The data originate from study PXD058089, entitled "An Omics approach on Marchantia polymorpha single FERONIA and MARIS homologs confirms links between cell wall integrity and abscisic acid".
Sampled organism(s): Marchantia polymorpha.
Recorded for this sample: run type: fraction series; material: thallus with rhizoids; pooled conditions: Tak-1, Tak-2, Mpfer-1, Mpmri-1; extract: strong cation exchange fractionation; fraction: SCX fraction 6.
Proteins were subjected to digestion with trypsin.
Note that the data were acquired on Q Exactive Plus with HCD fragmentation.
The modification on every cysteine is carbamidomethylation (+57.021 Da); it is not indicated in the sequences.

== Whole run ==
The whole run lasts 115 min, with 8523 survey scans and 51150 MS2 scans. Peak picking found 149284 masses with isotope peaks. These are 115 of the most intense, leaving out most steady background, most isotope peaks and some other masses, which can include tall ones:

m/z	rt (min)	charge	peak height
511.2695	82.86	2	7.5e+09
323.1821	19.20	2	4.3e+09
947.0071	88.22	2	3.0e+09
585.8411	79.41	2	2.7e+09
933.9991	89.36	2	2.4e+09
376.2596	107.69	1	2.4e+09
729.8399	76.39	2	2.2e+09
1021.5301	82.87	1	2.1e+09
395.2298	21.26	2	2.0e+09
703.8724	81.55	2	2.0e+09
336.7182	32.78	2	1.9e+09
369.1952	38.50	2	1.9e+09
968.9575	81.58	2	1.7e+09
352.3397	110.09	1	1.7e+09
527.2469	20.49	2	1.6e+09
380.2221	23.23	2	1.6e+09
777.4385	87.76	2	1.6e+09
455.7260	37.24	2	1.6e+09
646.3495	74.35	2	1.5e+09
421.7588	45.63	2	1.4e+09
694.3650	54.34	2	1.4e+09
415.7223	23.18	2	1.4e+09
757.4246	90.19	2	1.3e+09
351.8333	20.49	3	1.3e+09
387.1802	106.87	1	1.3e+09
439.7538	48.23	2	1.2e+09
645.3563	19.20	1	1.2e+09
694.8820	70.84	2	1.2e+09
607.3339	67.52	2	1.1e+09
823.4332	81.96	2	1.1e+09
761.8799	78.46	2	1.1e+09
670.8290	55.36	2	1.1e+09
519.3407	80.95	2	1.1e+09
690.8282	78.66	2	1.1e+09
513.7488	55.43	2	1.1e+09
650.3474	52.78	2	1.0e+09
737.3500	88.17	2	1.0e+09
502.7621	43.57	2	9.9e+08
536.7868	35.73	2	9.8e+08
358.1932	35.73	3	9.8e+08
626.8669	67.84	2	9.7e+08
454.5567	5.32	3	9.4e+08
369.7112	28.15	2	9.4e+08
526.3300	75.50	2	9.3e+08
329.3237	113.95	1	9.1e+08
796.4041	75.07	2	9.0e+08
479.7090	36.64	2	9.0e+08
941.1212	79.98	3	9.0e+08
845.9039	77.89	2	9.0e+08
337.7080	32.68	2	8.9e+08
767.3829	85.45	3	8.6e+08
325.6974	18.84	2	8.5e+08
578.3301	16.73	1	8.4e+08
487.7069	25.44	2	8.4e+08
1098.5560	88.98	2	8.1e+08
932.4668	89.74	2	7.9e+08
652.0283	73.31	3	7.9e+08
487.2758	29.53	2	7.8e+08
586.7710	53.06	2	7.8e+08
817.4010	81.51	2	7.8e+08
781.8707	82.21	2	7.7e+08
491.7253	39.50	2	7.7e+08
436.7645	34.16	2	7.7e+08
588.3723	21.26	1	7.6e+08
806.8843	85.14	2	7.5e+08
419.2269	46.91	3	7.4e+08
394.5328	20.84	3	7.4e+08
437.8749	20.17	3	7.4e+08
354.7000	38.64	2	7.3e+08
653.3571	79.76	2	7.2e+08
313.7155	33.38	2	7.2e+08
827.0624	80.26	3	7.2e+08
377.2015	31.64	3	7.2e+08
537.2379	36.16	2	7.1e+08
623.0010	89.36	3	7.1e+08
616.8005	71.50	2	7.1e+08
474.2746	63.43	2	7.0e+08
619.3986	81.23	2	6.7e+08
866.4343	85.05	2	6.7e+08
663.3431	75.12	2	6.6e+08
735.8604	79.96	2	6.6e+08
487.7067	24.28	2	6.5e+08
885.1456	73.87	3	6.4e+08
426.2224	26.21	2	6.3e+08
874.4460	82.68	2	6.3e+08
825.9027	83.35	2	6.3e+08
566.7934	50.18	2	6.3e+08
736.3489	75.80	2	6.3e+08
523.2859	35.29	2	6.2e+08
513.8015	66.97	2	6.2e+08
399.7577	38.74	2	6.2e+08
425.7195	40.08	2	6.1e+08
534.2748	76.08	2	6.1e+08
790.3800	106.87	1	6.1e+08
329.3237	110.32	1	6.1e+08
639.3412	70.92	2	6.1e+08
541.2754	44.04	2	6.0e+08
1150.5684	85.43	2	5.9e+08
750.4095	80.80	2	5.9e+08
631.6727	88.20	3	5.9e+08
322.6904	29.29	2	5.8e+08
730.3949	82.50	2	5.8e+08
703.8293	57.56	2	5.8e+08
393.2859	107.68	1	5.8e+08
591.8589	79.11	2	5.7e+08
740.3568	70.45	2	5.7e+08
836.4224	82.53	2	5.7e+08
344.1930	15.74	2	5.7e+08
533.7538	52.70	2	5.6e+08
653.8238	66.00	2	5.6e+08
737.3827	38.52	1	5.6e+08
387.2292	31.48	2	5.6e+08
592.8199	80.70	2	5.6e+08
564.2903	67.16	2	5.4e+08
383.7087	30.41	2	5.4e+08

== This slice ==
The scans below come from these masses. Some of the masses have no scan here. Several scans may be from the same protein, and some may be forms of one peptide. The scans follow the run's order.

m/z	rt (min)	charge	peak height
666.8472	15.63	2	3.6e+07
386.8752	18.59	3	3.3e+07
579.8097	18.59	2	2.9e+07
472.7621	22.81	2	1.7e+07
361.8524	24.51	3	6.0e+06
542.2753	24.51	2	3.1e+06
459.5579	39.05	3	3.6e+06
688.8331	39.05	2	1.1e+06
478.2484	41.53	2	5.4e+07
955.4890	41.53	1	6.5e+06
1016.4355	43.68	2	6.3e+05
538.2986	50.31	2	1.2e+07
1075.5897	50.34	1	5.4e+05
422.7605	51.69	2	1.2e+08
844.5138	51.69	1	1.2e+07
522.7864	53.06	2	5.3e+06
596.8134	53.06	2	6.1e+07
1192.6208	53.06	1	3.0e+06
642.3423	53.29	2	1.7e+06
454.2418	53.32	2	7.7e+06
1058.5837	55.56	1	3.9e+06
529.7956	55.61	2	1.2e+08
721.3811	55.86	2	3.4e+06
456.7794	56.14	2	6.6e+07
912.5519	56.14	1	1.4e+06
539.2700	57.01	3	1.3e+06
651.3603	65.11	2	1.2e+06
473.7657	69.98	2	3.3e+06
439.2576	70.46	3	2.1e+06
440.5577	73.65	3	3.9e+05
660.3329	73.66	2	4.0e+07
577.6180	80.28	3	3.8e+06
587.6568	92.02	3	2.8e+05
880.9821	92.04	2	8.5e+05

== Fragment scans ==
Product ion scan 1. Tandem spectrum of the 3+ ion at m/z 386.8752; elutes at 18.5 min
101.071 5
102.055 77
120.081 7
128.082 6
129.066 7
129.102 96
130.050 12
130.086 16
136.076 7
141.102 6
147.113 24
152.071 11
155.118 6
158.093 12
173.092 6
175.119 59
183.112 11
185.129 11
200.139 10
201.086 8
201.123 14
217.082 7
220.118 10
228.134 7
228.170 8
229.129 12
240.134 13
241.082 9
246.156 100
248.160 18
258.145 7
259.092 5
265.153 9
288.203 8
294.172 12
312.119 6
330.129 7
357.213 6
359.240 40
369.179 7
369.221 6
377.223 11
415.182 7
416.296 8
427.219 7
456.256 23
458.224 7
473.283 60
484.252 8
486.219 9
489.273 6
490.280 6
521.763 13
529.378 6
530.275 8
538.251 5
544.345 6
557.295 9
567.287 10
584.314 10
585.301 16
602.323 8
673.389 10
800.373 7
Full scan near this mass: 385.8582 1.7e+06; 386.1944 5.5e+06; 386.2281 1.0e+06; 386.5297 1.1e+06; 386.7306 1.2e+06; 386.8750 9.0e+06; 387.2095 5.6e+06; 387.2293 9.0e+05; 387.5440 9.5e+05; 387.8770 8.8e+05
ID: VKEEAENIAR
Chance of being right: 99%
Protein: Large ribosomal subunit protein bL9c (AXG93_620s1260, A0A176VQT9)
Peak labels:
imm(E)	102.055
y1-NH3	158.093
EA-CO internal	173.092
y1	175.119
IA internal	185.129
NI-CO internal	200.139
EA internal	201.086
NI internal	228.134
b2	228.170
y2-NH3	229.129
KE-H2O internal	240.134
EE-H2O internal	241.082
y2	246.156
KE internal	258.145
EE internal	259.092
EEA-H2O internal	312.119
EEA internal	330.129
b3	357.213
y3	359.240
y4-NH3	456.256
KEEA internal	458.224
y4	473.283
y9-NH3(2+)	521.763
y9(2+)	530.275
b5	557.295
y5-H2O	584.314
y5-NH3	585.301
y5	602.323
b7	800.373

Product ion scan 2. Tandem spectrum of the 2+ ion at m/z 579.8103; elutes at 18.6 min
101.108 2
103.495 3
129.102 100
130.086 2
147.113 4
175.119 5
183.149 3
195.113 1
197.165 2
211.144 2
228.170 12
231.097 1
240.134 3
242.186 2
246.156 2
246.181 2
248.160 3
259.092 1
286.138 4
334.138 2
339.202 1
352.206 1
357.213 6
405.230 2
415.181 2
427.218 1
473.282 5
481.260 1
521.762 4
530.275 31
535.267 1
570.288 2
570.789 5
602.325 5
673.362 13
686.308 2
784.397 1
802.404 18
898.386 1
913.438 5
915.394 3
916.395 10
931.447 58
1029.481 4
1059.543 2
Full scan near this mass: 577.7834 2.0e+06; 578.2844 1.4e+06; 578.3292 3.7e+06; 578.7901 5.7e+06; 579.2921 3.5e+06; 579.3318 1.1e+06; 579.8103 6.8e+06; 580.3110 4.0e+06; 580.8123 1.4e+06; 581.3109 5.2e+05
The same neutral mass as scan 1, in a different charge state and at about the same time. Recurring here: scan 1's b2, b3, y1, y2, y4, y5 and y9(2+).
ID: VKEEAENIAR
Chance of being right: 99%
Protein: Large ribosomal subunit protein bL9c (AXG93_620s1260, A0A176VQT9)
Peak labels:
imm(K)	101.108
y1	175.119
b2-NH3	211.144
b2	228.170
EE-CO internal	231.097
y2	246.156
EE internal	259.092
b3-H2O	339.202
b3	357.213
y4	473.282
y9-NH3(2+)	521.762
y9(2+)	530.275
y5	602.325
y6	673.362
y7-H2O	784.397
y7	802.404
y8-H2O	913.438
y8	931.447
y9	1059.543

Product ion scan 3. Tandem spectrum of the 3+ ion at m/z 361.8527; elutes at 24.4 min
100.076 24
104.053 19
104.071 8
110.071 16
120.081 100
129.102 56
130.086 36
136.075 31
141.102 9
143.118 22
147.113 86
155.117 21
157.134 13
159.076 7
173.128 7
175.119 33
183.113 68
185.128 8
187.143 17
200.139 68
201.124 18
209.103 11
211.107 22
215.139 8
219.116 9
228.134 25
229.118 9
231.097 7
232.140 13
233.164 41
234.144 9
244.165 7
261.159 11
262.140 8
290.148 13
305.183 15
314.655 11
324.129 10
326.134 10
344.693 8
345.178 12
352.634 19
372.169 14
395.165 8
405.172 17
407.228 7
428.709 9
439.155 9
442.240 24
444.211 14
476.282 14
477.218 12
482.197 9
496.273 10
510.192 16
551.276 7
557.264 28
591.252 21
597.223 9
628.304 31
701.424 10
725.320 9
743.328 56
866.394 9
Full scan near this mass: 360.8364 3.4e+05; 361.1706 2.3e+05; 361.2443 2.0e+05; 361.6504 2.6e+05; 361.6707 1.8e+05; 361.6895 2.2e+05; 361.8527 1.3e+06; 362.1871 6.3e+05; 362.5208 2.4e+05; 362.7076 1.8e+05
ID: LNLDADHASK
Chance of being right: 99%
Protein: Uncharacterized protein (Mp_4g02400, A0AAF6B5H7)
Peak labels:
imm(H)	110.071
y1-H2O	129.102
y1-NH3	130.086
y1	147.113
a2	200.139
b2-NH3	211.107
b2	228.134
y2	234.144
y3	305.183
y6(2+)	314.655
ADH internal	324.129
y7(2+)	372.169
ADHA internal	395.165
y8(2+)	428.709
DADH internal	439.155
y4	442.240
y9-NH3(2+)	477.218
y5	557.264
y6	628.304
y7-H2O	725.320
y7	743.328

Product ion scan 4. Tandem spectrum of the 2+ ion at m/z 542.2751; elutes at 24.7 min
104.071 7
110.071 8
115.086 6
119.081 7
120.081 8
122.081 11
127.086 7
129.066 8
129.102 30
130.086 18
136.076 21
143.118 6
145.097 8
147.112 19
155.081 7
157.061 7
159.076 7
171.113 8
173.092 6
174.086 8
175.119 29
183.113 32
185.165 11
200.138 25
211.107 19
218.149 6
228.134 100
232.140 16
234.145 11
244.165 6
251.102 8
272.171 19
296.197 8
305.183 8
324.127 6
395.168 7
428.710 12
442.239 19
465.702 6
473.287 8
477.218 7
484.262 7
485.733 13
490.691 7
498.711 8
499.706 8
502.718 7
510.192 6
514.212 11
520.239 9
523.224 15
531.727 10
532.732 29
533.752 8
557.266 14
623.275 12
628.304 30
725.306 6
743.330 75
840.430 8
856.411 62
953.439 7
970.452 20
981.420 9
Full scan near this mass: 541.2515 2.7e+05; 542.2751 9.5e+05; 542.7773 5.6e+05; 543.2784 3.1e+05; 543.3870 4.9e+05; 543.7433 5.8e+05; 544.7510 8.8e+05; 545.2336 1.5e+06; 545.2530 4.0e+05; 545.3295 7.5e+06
The same neutral mass as scan 3, in a different charge state and at about the same time. Shared peaks include that scan's y1, y2, y3, y4, y5, y6, y7 and y8(2+).
ID: LNLDADHASK
Chance of being right: 99%
Protein: Uncharacterized protein (Mp_4g02400, A0AAF6B5H7)
Peak labels:
imm(H)	110.071
y1-H2O	129.102
y1-NH3	130.086
y1	147.112
AS internal	159.076
a2	200.138
b2-NH3	211.107
b2	228.134
y2	234.145
y3	305.183
ADH internal	324.127
ADHA internal	395.168
y8(2+)	428.710
y4	442.239
y9-NH3(2+)	477.218
y9(2+)	485.733
y5	557.266
y6	628.304
y7	743.330
y8	856.411
y9-NH3	953.439
y9	970.452

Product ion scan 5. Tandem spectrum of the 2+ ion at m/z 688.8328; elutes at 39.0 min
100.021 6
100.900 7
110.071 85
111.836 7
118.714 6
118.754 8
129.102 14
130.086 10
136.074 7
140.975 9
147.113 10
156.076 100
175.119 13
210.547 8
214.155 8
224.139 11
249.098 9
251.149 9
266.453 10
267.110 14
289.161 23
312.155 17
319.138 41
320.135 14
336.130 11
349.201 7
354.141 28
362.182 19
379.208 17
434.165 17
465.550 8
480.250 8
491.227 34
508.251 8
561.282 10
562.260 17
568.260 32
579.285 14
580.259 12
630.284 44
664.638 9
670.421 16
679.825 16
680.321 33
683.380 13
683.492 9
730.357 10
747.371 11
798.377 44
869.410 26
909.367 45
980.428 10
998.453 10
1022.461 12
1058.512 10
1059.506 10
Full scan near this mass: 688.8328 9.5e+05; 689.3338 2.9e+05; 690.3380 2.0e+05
ID: QLHEAPAPVDYH
Chance of being right: 99%
Protein: Ubiquinol oxidase (AXG93_2550s1220, A0A176VLI5)
Peak labels:
imm(H)	110.071
imm(Y)	136.074
y1	156.076
a2	214.155
b2-H2O	224.139
HE-H2O internal	249.098
LH internal	251.149
HE internal	267.110
PVD internal	312.155
y2	319.138
b3-NH3	362.182
b3	379.208
y3	434.165
b4-NH3	491.227
b4	508.251
b5-H2O	561.282
b5-NH3	562.260
y10(2+)	568.260
b5	579.285
y5	630.284
precursor-H2O(2+)	679.825
precursor-NH3(2+)	680.321
b7-NH3	730.357
b7	747.371
y7	798.377
y8	869.410
y9	998.453
b10	1058.512
b10 isotope	1059.506

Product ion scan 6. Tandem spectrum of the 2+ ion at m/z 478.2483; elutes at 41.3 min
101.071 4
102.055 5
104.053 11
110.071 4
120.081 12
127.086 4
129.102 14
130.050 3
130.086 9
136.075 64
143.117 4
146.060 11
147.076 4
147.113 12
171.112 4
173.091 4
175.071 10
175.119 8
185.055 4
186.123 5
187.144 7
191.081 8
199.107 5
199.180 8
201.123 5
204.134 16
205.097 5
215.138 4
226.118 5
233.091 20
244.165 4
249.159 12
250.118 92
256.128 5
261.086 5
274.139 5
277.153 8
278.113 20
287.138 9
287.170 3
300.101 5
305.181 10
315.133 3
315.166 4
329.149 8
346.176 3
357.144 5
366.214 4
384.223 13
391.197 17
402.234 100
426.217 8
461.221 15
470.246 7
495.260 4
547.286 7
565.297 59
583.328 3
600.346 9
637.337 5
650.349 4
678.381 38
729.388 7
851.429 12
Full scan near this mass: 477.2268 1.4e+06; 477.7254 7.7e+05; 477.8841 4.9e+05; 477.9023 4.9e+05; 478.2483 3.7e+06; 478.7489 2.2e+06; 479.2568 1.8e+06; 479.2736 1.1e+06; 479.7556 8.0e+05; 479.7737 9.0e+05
ID: NYLYPTGK
Chance of being right: 99%
Protein: Large ribosomal subunit protein bL9c (AXG93_620s1260, A0A176VQT9)
Peak labels:
y1-H2O	129.102
y1-NH3	130.086
imm(Y)	136.075
y1	147.113
PT-CO internal	171.112
y2-H2O	186.123
PT internal	199.107
y2	204.134
YL-CO internal	249.159
a2	250.118
PTG internal	256.128
b2-NH3	261.086
YL internal	277.153
b2	278.113
y3-H2O	287.170
y3	305.181
y4-H2O	384.223
b3	391.197
y4	402.234
y5-H2O	547.286
y5	565.297
y6	678.381

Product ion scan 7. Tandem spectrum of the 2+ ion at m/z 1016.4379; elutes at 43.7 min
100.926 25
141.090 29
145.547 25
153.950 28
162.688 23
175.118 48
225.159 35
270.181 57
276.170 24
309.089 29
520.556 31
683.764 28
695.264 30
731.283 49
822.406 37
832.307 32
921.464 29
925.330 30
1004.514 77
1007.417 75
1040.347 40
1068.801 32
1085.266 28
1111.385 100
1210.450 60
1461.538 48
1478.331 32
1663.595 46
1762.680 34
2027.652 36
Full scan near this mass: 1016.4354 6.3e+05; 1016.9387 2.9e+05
ID: GLVVSDGGHVADDDSCASDR
Chance of being right: 90%
Protein: Uncharacterized protein (Mp_4g02400, A0AAF6B5H7)
Peak labels:
y1	175.118
b3	270.181
y6	695.264
y14(2+)	731.283
b9	822.406
y16(2+)	832.307
b10	921.464
y8	925.330
precursor-H2O(2+)	1007.417
y9	1040.347
y10	1111.385
y11	1210.450
y14	1461.538
y16	1663.595
y17	1762.680

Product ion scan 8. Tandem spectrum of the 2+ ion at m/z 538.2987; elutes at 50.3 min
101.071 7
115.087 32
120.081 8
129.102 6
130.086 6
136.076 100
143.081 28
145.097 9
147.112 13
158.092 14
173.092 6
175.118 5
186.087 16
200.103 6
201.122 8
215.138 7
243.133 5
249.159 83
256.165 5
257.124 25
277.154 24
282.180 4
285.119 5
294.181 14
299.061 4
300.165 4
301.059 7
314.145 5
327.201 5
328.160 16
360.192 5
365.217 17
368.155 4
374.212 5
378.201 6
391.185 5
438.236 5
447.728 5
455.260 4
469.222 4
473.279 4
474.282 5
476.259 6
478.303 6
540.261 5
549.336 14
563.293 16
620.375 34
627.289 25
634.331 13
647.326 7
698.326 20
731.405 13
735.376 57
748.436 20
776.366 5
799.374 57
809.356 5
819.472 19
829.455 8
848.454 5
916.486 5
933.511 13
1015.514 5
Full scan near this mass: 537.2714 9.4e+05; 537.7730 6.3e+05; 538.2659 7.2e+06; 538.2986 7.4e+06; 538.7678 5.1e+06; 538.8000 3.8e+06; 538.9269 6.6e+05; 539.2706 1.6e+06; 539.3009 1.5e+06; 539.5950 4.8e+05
ID: AANAQAALAFK
Chance of being right: 99%
Protein: Transaldolase (AXG93_593s1220, A0A176WR13)
Peak labels:
imm(Q)	101.071
a2	115.087
imm(F)	120.081
y1-H2O	129.102
y1-NH3	130.086
b2	143.081
y1	147.112
AAL internal	256.165
b3	257.124
y2-NH3	277.154
y2	294.181
a4	300.165
NAQ internal	314.145
AALA internal	327.201
b4	328.160
y3	365.217
y4	478.303
y5	549.336
y6	620.375
y7-NH3	731.405
y7	748.436
y8	819.472
y9-NH3	916.486
y9	933.511

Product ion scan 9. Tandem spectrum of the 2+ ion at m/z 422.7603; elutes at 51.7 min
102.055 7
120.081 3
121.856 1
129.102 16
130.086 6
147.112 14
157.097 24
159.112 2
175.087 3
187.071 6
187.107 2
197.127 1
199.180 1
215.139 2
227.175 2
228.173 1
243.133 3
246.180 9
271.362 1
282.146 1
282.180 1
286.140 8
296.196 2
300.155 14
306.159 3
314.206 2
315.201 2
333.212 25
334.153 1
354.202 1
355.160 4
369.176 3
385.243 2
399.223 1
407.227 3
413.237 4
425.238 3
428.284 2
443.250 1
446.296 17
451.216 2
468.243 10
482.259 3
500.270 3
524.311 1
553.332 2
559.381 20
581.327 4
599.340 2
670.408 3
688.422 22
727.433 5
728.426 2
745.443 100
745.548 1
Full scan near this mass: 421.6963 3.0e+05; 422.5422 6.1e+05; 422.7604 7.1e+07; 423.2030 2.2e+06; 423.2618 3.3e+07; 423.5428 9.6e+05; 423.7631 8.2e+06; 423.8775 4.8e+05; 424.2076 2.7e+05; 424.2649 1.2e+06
ID: VGELLSVK
Chance of being right: 99%
Protein: Large ribosomal subunit protein bL9c (AXG93_620s1260, A0A176VQT9)
Peak labels:
imm(E)	102.055
a2	129.102
y1-NH3	130.086
y1	147.112
b2	157.097
SV-CO internal	159.112
GE internal	187.071
SV internal	187.107
LL-CO internal	199.180
y4-NH3(2+)	215.139
LL internal	227.175
EL internal	243.133
y2	246.180
GEL-H2O internal	282.146
b3	286.140
LLS-H2O internal	296.196
GEL internal	300.155
LLS internal	314.206
y3-H2O	315.201
y3	333.212
b4	399.223
GELL internal	413.237
y4-H2O	428.284
ELLS internal	443.250
y4	446.296
y5	559.381
b6-H2O	581.327
b6	599.340
y6-H2O	670.408
y6	688.422
y7-H2O	727.433
y7	745.443

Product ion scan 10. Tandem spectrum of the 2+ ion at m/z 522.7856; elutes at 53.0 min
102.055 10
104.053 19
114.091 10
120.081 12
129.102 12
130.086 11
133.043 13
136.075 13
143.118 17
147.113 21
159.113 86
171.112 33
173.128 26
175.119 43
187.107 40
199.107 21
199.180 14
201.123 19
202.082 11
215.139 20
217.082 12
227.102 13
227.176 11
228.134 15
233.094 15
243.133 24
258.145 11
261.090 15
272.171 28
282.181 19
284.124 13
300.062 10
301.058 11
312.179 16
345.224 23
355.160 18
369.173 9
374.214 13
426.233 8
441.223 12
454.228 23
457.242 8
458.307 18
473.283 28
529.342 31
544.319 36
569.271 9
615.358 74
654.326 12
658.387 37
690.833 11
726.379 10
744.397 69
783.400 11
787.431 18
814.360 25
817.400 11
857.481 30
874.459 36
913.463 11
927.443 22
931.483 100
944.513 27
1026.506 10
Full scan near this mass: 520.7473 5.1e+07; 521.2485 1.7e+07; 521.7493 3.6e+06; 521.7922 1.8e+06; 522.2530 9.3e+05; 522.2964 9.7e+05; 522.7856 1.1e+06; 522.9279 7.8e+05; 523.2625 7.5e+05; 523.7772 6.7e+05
ID: IGSEEALGLR
Chance of being right: 99%
Protein: a variant or close relative of Transaldolase (AXG93_593s1220, A0A176WR13)
Peak labels:
imm(E)	102.055
a2	143.118
b2	171.112
y1	175.119
b3	258.145
y3	345.224
b4-H2O	369.173
y9-H2O(2+)	457.242
y4	458.307
y5	529.342
y6	658.387
y7	787.431
y8	874.459
y9	931.483
Likely also present: SVPEGAVICNVEHR (3+, m/z 522.93): b2 187.107, y2 312.179, y3 441.223, y5 654.326, y6 814.360, y7 927.443, y8 1026.506

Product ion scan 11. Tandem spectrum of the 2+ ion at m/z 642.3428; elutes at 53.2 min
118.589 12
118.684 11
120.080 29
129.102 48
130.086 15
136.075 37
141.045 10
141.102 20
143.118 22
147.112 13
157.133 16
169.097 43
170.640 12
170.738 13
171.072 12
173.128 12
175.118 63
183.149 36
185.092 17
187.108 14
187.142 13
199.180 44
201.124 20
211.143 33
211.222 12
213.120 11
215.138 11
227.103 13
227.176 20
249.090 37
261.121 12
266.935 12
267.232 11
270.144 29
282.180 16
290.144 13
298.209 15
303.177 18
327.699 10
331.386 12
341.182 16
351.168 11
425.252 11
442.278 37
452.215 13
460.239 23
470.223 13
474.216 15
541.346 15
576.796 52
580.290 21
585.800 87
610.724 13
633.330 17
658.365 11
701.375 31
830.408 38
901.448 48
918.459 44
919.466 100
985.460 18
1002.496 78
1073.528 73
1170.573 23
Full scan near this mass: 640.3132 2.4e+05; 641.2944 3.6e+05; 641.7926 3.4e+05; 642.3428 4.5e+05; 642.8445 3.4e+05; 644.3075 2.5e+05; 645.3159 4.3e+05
ID: IPATAECVPAVR
Chance of being right: 99%
Protein: a variant or close relative of Transaldolase (AXG93_593s1220, A0A176WR13)
Peak labels:
PA-CO internal	141.102
PA internal	169.097
y1	175.118
a2	183.149
b2	211.143
PAT internal	270.144
b3	282.180
PATA internal	341.182
y4-NH3	425.252
y4	442.278
PATAE internal	470.223
y5	541.346
y11-H2O(2+)	576.796
y11(2+)	585.800
precursor-H2O(2+)	633.330
y6	701.375
y7	830.408
y8	901.448
y9-NH3	985.460
y9	1002.496
y10	1073.528
y11	1170.573

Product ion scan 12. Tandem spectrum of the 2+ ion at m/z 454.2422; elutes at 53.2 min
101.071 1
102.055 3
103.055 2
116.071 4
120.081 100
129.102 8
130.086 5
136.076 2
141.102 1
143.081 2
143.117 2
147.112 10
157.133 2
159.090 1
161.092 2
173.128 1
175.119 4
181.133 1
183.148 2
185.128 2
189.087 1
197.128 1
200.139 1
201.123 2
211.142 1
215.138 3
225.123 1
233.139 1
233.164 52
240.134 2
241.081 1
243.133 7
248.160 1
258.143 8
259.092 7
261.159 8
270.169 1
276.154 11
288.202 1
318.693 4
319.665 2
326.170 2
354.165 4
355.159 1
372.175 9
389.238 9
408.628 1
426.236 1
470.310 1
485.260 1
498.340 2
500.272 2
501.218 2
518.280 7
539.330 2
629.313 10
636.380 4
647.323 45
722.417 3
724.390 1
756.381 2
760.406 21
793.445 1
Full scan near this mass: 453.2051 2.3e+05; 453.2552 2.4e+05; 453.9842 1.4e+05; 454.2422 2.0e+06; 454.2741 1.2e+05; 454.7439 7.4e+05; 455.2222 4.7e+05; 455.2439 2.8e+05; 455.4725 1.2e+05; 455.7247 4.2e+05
ID: FLEEIEK
Chance of being right: 99%
Protein: Ubiquinol oxidase (AXG93_2550s1220, A0A176VLI5)
Peak labels:
imm(E)	102.055
imm(F)	120.081
y1-H2O	129.102
y1-NH3	130.086
y1	147.112
LE-CO internal	215.138
LE-H2O internal	225.123
a2	233.164
EE-H2O internal	241.081
LE internal	243.133
y2-H2O	258.143
EE internal	259.092
b2	261.159
y2	276.154
LEE-H2O internal	354.165
LEE internal	372.175
y3	389.238
LEEI internal	485.260
y4-H2O	500.272
EEIE internal	501.218
y4	518.280
y5-H2O	629.313
y5	647.323
y6	760.406

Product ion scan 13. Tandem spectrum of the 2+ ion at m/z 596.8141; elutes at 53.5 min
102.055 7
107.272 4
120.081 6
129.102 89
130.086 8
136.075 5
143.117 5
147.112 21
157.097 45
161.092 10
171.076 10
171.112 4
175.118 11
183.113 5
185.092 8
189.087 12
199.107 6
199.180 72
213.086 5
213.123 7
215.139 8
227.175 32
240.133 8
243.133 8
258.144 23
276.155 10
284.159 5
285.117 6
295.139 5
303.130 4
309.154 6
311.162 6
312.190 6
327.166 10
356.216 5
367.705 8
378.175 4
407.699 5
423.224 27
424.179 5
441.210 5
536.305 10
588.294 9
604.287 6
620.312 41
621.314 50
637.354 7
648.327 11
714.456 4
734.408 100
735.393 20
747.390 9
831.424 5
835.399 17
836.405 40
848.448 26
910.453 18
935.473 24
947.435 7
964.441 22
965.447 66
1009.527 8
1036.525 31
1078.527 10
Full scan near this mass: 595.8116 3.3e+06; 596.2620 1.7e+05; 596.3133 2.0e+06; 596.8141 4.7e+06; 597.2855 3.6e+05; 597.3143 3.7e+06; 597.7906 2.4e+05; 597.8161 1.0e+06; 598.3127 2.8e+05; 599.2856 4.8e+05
ID: GVTSNPTIFEK
Chance of being right: 99%
Protein: Transaldolase (AXG93_593s1220, A0A176WR13)
Peak labels:
imm(E)	102.055
imm(F)	120.081
a2	129.102
y1-NH3	130.086
y1	147.112
b2	157.097
TS-CO internal	161.092
TS-H2O internal	171.076
PT-CO internal	171.112
TS internal	189.087
PT internal	199.107
TI internal	215.139
b3-H2O	240.133
b3	258.144
y2	276.155
TSN-H2O internal	285.117
TSN internal	303.130
PTI internal	312.190
b4-H2O	327.166
y6(2+)	367.705
y3	423.224
b5-H2O	441.210
y4	536.305
precursor-NH3(2+)	588.294
y5	637.354
y6	734.408
y7-NH3	831.424
y7	848.448
y8	935.473
y9	1036.525

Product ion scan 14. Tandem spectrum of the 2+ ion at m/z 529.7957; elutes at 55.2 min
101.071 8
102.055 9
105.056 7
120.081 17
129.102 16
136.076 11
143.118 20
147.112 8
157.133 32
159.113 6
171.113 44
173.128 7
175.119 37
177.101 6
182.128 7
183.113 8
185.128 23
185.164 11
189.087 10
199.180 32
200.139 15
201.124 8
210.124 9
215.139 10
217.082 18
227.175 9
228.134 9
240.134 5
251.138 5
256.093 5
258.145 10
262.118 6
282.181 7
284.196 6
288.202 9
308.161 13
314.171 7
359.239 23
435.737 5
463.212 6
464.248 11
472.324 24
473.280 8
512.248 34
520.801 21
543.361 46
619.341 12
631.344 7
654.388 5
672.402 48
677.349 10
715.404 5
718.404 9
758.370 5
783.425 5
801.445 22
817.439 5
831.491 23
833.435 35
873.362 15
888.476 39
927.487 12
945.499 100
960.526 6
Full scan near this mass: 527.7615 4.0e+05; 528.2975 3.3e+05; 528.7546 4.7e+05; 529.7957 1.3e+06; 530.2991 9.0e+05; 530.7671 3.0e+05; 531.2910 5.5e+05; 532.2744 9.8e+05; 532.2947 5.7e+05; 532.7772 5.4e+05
ID: IGSEEALALR
Chance of being right: 99%
Protein: Transaldolase (AXG93_593s1220, A0A176WR13)
Peak labels:
imm(E)	102.055
a2	143.118
AL-CO internal	157.133
b2	171.113
y1	175.119
AL internal	185.128
SE-CO internal	189.087
SE internal	217.082
b3-H2O	240.134
b3	258.145
y2	288.202
EAL internal	314.171
y3	359.239
y8-H2O(2+)	435.737
y9-H2O(2+)	464.248
y4	472.324
y5	543.361
y6-H2O	654.388
y6	672.402
y7	801.445
y8	888.476
y9-H2O	927.487
y9	945.499

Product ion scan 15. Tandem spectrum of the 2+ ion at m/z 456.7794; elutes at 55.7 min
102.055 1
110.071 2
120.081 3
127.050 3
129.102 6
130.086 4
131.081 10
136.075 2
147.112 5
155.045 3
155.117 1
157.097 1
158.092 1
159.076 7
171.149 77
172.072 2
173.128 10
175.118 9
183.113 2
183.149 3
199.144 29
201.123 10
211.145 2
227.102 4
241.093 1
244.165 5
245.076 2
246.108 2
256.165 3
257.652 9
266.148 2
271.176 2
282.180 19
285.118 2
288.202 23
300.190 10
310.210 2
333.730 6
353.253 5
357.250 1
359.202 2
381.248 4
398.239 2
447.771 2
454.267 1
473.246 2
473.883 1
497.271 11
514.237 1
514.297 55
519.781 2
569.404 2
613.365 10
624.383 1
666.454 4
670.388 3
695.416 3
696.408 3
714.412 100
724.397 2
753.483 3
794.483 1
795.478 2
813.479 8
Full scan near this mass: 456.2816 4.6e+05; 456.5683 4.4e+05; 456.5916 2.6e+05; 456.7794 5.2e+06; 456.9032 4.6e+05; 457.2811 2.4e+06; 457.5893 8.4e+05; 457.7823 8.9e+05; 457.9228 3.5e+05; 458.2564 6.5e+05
ID: VVTVPEIR
Chance of being right: 99%
Protein: Large ribosomal subunit protein bL9c (AXG93_620s1260, A0A176VQT9)
Peak labels:
imm(E)	102.055
y1-NH3	158.092
a2	171.149
VT-CO internal	173.128
y1	175.118
VT-H2O internal	183.113
b2	199.144
VT internal	201.123
PE internal	227.102
y4(2+)	257.652
y2-NH3	271.176
b3-H2O	282.180
y2	288.202
b3	300.190
b4-H2O	381.248
y7-H2O(2+)	398.239
precursor-H2O(2+)	447.771
y4-NH3	497.271
y4	514.297
y5	613.365
y6-H2O	696.408
y6	714.412
y7	813.479

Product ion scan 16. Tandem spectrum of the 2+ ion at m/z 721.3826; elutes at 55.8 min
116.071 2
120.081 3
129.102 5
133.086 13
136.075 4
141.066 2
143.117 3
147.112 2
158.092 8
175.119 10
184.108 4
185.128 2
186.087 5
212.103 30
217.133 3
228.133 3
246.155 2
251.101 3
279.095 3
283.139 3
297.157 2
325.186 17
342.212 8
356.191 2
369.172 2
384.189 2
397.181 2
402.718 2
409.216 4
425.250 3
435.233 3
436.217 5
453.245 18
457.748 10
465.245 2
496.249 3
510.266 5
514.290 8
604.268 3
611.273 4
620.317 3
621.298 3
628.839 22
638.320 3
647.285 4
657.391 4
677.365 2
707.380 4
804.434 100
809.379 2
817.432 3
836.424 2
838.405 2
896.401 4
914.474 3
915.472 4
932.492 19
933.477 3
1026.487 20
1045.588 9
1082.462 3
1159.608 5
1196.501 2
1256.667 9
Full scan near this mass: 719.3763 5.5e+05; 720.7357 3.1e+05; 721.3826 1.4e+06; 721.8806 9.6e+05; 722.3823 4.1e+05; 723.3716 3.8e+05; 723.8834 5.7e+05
ID: NAPNLQPGAAVYAR
Chance of being right: 99%
Protein: Ribosomal RNA-processing protein 40 (Mp_1g16490, A0AAF6AQU3)
Peak labels:
imm(Y)	136.075
a2	158.092
y1	175.119
PN-CO internal	184.108
b2	186.087
PN internal	212.103
NL internal	228.133
y2	246.155
b3	283.139
PGAA internal	297.157
PNL internal	325.186
NLQ internal	356.191
b4	397.181
y8(2+)	402.718
y3	409.216
PNLQ internal	453.245
b5	510.266
b6-H2O	620.317
b6-NH3	621.298
y12(2+)	628.839
b6	638.320
y7	707.380
y8	804.434
y9-NH3	915.472
y9	932.492
y11	1159.608
y12	1256.667

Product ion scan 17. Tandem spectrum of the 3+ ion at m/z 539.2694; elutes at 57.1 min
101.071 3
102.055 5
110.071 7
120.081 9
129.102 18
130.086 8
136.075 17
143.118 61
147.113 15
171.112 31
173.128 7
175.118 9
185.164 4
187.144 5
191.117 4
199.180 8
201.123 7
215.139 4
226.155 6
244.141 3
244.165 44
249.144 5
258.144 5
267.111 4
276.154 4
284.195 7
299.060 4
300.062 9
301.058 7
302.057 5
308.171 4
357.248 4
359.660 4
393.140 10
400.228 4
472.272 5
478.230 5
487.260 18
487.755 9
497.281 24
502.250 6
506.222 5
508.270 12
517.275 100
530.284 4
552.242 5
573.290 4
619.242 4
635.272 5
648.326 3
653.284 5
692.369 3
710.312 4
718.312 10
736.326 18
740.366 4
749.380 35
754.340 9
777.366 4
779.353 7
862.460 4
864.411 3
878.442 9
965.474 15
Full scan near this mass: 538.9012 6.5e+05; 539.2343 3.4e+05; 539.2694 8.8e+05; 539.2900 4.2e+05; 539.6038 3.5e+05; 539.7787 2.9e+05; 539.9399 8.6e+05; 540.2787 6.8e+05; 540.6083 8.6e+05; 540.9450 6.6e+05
ID: VAHEDTTLGGYDIPK
Chance of being right: 99%
Protein: Cytochrome P450 (AXG93_4689s1550, A0A176WKJ1)
Peak labels:
imm(E)	102.055
imm(H)	110.071
y1-H2O	129.102
y1-NH3	130.086
imm(Y)	136.075
a2	143.118
y1	147.113
b2	171.112
TL-CO internal	187.144
TL internal	215.139
y2-H2O	226.155
y2	244.165
b3	308.171
y3	357.248
GGYD internal	393.140
y4	472.272
b5	552.242
b6-H2O	635.272
b6	653.284
y6	692.369
b7-H2O	736.326
y7	749.380
b7	754.340
y8	862.460

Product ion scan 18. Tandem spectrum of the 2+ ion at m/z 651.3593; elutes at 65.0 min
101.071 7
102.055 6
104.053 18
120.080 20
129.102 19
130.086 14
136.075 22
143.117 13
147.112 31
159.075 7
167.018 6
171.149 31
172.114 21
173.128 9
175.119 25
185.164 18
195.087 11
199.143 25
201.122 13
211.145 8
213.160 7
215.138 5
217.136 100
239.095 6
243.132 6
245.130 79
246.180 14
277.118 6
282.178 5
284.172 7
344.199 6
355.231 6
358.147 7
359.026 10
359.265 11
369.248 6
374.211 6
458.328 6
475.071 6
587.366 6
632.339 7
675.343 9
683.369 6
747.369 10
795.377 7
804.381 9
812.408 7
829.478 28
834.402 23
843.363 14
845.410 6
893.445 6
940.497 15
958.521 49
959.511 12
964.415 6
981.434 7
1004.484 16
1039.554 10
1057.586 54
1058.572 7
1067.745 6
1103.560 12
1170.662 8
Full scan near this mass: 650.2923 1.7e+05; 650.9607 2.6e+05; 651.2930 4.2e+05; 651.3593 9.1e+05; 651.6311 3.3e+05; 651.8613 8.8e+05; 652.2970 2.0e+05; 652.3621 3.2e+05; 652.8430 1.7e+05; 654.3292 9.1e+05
ID: MLVENQEVLVK
Chance of being right: 99%
Protein: Cytochrome P450 (AXG93_4689s1550, A0A176WKJ1)
Peak labels:
imm(Q)	101.071
imm(E)	102.055
imm(M)	104.053
y1-H2O	129.102
y1-NH3	130.086
y1	147.112
LV-CO internal	185.164
LV internal	213.160
a2	217.136
b2	245.130
y2	246.180
b3	344.199
y3	359.265
y4	458.328
y5	587.366
y7	829.478
y8-H2O	940.497
y8	958.521
y9	1057.586
y10	1170.662

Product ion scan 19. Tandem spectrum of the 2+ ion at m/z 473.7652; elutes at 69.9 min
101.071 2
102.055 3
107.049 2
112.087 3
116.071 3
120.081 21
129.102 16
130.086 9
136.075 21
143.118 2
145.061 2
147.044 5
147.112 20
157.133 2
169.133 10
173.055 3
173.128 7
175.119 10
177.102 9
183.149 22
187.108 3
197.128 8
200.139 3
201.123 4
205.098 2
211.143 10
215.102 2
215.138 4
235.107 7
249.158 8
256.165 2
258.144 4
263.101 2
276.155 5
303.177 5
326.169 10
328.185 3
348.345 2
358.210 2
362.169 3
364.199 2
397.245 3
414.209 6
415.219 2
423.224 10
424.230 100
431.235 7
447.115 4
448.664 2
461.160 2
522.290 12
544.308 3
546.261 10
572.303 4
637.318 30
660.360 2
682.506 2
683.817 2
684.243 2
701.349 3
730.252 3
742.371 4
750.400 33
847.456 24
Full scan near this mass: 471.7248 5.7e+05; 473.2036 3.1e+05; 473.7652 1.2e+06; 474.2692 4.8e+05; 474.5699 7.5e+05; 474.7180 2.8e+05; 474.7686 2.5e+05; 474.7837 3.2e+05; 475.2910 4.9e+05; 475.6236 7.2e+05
ID: VPLDVFEK
Chance of being right: 99%
Protein: Uncharacterized protein (AXG93_1913s1950, A0A176WKC9)
Peak labels:
imm(E)	102.055
imm(F)	120.081
y1-H2O	129.102
y1-NH3	130.086
y1	147.112
a2	169.133
PL-CO internal	183.149
DV-CO internal	187.108
b2	197.128
PL internal	211.143
DV internal	215.102
y2-H2O	258.144
y2	276.155
PLD internal	326.169
LDV internal	328.185
DVF internal	362.169
y3	423.224
y7(2+)	424.230
y4	522.290
PLDVF internal	572.303
y5	637.318
PLDVFE internal	701.349
y6	750.400
y7	847.456

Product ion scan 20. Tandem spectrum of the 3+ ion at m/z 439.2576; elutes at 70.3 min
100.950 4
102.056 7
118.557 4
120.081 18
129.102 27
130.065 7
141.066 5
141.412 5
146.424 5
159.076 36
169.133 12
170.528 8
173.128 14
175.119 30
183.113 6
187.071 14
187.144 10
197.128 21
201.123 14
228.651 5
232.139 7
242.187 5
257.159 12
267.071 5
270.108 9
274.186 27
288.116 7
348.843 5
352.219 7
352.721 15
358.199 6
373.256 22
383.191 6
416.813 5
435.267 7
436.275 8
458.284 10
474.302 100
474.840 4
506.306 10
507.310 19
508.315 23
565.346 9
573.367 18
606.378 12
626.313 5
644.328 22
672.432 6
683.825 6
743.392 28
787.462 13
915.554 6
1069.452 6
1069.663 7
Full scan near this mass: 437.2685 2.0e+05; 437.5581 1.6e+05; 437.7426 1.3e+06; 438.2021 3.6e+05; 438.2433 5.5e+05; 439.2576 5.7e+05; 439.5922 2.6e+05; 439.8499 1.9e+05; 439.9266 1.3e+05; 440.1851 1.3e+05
ID: DATLKDVVTVVR
Chance of being right: 99%
Protein: Ubiquinol oxidase (AXG93_2550s1220, A0A176VLI5)
Peak labels:
a2	159.076
VT-CO internal	173.128
y1	175.119
VT-H2O internal	183.113
b2	187.071
VT internal	201.123
y4-H2O(2+)	228.651
LK internal	242.187
y2-NH3	257.159
b3-H2O	270.108
y2	274.186
b3	288.116
y3	373.256
b4-H2O	383.191
y8(2+)	458.284
y4	474.302
y9-NH3(2+)	506.306
y10(2+)	565.346
y5	573.367
b6-H2O	626.313
b6	644.328
y6	672.432
b7	743.392
y7	787.462
y8	915.554

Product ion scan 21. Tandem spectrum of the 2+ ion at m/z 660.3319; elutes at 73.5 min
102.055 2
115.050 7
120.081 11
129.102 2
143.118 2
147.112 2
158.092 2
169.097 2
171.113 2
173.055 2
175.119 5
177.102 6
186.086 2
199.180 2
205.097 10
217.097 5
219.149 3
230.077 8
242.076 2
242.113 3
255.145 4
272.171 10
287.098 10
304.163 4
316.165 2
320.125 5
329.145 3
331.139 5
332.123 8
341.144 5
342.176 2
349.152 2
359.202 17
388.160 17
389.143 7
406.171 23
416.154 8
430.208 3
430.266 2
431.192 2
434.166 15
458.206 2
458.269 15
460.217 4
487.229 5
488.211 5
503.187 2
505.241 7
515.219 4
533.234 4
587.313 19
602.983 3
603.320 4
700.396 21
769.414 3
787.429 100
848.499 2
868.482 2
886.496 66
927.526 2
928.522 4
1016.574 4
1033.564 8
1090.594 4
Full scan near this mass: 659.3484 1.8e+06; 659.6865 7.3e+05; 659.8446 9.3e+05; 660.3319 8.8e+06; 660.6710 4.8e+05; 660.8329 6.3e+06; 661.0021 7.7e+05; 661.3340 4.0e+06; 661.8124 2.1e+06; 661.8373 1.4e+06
ID: GGDGFVSLEVSPR
Chance of being right: 99%
Protein: Transaldolase (AXG93_593s1220, A0A176WR13)
Peak labels:
imm(E)	102.055
b2	115.050
imm(F)	120.081
y1-NH3	158.092
GD internal	173.055
y1	175.119
GF-CO internal	177.102
GF internal	205.097
b3	230.077
y2-NH3	255.145
y2	272.171
b4	287.098
GFV internal	304.163
DGF internal	320.125
y3-NH3	342.176
y3	359.202
a5	406.171
b5-H2O	416.154
b5	434.166
y4	458.269
a6	505.241
b6-H2O	515.219
b6	533.234
y5	587.313
y6	700.396
y7-H2O	769.414
y7	787.429
y8-H2O	868.482
y8	886.496
y9	1033.564
y10	1090.594

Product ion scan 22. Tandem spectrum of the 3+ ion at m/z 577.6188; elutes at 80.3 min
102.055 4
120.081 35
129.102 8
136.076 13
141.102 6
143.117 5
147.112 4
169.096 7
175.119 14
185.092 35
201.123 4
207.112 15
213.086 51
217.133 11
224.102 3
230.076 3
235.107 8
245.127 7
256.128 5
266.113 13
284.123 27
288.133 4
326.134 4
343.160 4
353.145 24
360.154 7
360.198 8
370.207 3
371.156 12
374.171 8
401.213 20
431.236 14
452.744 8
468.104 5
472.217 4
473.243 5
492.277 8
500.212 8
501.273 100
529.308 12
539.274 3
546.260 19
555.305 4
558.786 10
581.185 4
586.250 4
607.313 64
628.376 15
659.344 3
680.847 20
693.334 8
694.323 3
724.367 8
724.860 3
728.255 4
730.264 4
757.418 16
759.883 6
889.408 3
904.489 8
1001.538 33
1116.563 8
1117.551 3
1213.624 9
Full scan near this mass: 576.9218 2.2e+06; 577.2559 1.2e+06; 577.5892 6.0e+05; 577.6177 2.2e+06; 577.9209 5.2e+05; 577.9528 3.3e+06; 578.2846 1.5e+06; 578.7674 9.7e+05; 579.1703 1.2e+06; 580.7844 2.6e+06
ID: DPASFPDPFEVKPER
Chance of being right: 99%
Protein: Cytochrome P450 (AXG93_4689s1550, A0A176WKJ1)
Peak labels:
imm(E)	102.055
imm(F)	120.081
PA-CO internal	141.102
PA internal	169.096
y1	175.119
a2	185.092
SF-CO internal	207.112
b2	213.086
FP-CO internal	217.133
SF internal	235.107
FP internal	245.127
a3	256.128
b3-H2O	266.113
b3	284.123
a4	343.160
b4-H2O	353.145
FPD internal	360.154
y6-H2O(2+)	370.207
b4	371.156
PFE internal	374.171
y3	401.213
y7(2+)	452.744
b5-H2O	500.212
y8(2+)	501.273
y4	529.308
y14(3+)	539.274
y9(2+)	558.786
PDPFE internal	586.250
y10(2+)	607.313
y5	628.376
y11(2+)	680.847
y12(2+)	724.367
y6	757.418
y13(2+)	759.883
y7	904.489
y8	1001.538
y9	1116.563
y10	1213.624
Likely also present: M[+15.9949]CCLFINDLDAGAGR (3+, m/z 576.92): y4 360.198, y5 431.236, b3 468.104, y6 546.260, b4 581.185, y7 659.344, b5 728.255

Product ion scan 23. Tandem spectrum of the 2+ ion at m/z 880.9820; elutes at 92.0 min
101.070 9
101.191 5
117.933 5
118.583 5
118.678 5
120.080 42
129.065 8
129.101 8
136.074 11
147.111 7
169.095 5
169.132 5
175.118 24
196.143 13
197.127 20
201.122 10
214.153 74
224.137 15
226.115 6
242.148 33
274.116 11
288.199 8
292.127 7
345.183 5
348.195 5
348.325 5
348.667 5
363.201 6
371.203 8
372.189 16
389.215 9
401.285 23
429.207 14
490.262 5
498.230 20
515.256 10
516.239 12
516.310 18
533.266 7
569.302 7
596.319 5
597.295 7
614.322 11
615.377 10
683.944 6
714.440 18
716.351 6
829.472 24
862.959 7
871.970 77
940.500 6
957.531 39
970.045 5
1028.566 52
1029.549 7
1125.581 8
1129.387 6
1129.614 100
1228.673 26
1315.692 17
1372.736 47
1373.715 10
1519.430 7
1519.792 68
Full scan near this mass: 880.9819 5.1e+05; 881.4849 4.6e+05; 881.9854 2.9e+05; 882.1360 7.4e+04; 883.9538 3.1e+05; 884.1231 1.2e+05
ID: QIFGSVTAQDVVDIIR
Chance of being right: 99%
Protein: Large ribosomal subunit protein bL9c (AXG93_620s1260, A0A176VQT9)
Peak labels:
a1	101.070
imm(F)	120.080
y1	175.118
VT internal	201.122
a2	214.153
b2-H2O	224.137
b2	242.148
FGS-H2O internal	274.116
y2	288.199
FGS internal	292.127
b3-H2O	371.203
b3-NH3	372.189
b3	389.215
y3	401.285
b4-NH3	429.207
b5-H2O	515.256
b5-NH3	516.239
y4	516.310
b5	533.266
b6-H2O	614.322
y5	615.377
y6	714.440
b7-NH3	716.351
y7	829.472
precursor-H2O(2+)	871.970
y8-NH3	940.500
y8	957.531
y9	1028.566
y10	1129.614
y11	1228.673
y13	1372.736
y14	1519.792

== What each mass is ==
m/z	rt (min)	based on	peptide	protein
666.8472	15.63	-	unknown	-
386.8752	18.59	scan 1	VKEEAENIAR	Large ribosomal subunit protein bL9c (A0A176VQT9)
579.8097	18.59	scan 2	VKEEAENIAR	Large ribosomal subunit protein bL9c (A0A176VQT9)
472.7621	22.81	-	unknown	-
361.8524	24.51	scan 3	LNLDADHASK	Uncharacterized protein (A0AAF6B5H7)
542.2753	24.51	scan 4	LNLDADHASK	Uncharacterized protein (A0AAF6B5H7)
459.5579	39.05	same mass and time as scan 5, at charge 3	QLHEAPAPVDYH	Ubiquinol oxidase (A0A176VLI5)
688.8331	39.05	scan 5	QLHEAPAPVDYH	Ubiquinol oxidase (A0A176VLI5)
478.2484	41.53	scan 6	NYLYPTGK	Large ribosomal subunit protein bL9c (A0A176VQT9)
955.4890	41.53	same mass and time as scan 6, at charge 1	NYLYPTGK	Large ribosomal subunit protein bL9c (A0A176VQT9)
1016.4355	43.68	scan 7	GLVVSDGGHVADDDSCASDR	Uncharacterized protein (A0AAF6B5H7)
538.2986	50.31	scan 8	AANAQAALAFK	Transaldolase (A0A176WR13)
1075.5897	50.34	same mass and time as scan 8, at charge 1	AANAQAALAFK	Transaldolase (A0A176WR13)
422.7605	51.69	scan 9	VGELLSVK	Large ribosomal subunit protein bL9c (A0A176VQT9)
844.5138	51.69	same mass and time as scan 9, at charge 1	VGELLSVK	Large ribosomal subunit protein bL9c (A0A176VQT9)
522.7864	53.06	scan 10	IGSEEALGLR	a variant or close relative of Transaldolase (A0A176WR13)
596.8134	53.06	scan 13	GVTSNPTIFEK	Transaldolase (A0A176WR13)
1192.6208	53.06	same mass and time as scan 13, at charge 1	GVTSNPTIFEK	Transaldolase (A0A176WR13)
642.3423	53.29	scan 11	IPATAECVPAVR	a variant or close relative of Transaldolase (A0A176WR13)
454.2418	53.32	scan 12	FLEEIEK	Ubiquinol oxidase (A0A176VLI5)
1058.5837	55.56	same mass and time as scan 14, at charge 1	IGSEEALALR	Transaldolase (A0A176WR13)
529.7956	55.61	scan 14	IGSEEALALR	Transaldolase (A0A176WR13)
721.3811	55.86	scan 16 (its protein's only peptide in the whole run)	NAPNLQPGAAVYAR	Ribosomal RNA-processing protein 40 (A0AAF6AQU3) (rests on one peptide)
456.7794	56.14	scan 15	VVTVPEIR	Large ribosomal subunit protein bL9c (A0A176VQT9)
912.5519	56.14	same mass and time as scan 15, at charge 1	VVTVPEIR	Large ribosomal subunit protein bL9c (A0A176VQT9)
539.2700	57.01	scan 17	VAHEDTTLGGYDIPK	Cytochrome P450 (A0A176WKJ1)
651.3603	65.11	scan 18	MLVENQEVLVK	Cytochrome P450 (A0A176WKJ1)
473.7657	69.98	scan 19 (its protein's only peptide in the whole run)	VPLDVFEK	Uncharacterized protein (A0A176WKC9) (rests on one peptide)
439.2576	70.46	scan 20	DATLKDVVTVVR	Ubiquinol oxidase (A0A176VLI5)
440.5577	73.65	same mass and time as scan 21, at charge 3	GGDGFVSLEVSPR	Transaldolase (A0A176WR13)
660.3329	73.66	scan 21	GGDGFVSLEVSPR	Transaldolase (A0A176WR13)
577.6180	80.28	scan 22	DPASFPDPFEVKPER	Cytochrome P450 (A0A176WKJ1)
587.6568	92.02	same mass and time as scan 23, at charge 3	QIFGSVTAQDVVDIIR	Large ribosomal subunit protein bL9c (A0A176VQT9)
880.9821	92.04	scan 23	QIFGSVTAQDVVDIIR	Large ribosomal subunit protein bL9c (A0A176VQT9)

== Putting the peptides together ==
- Scans 1, 2, 6, 9, 15 and 23: 5 peptides of Large ribosomal subunit protein bL9c (AXG93_620s1260, A0A176VQT9). These scans cover residues 73-80, 86-93, 119-128, 147-162 and 173-180 of its 206 residues.
- Scans 3, 4 and 7: 2 peptides of Uncharacterized protein (Mp_4g02400, A0AAF6B5H7). These scans cover residues 35-54 and 187-196 of its 228 residues.
- Scans 5, 12 and 20: 3 peptides of Ubiquinol oxidase (AXG93_2550s1220, A0A176VLI5). These scans cover residues 290-296, 317-328 and 350-361 of its 361 residues.
- Scans 8, 10, 11, 13, 14 and 21: 6 peptides of Transaldolase (AXG93_593s1220, A0A176WR13) or of its close relatives.
- Scans 17, 18 and 22: 3 peptides of Cytochrome P450 (AXG93_4689s1550, A0A176WKJ1). These scans cover residues 327-337, 384-398 and 412-426 of its 506 residues.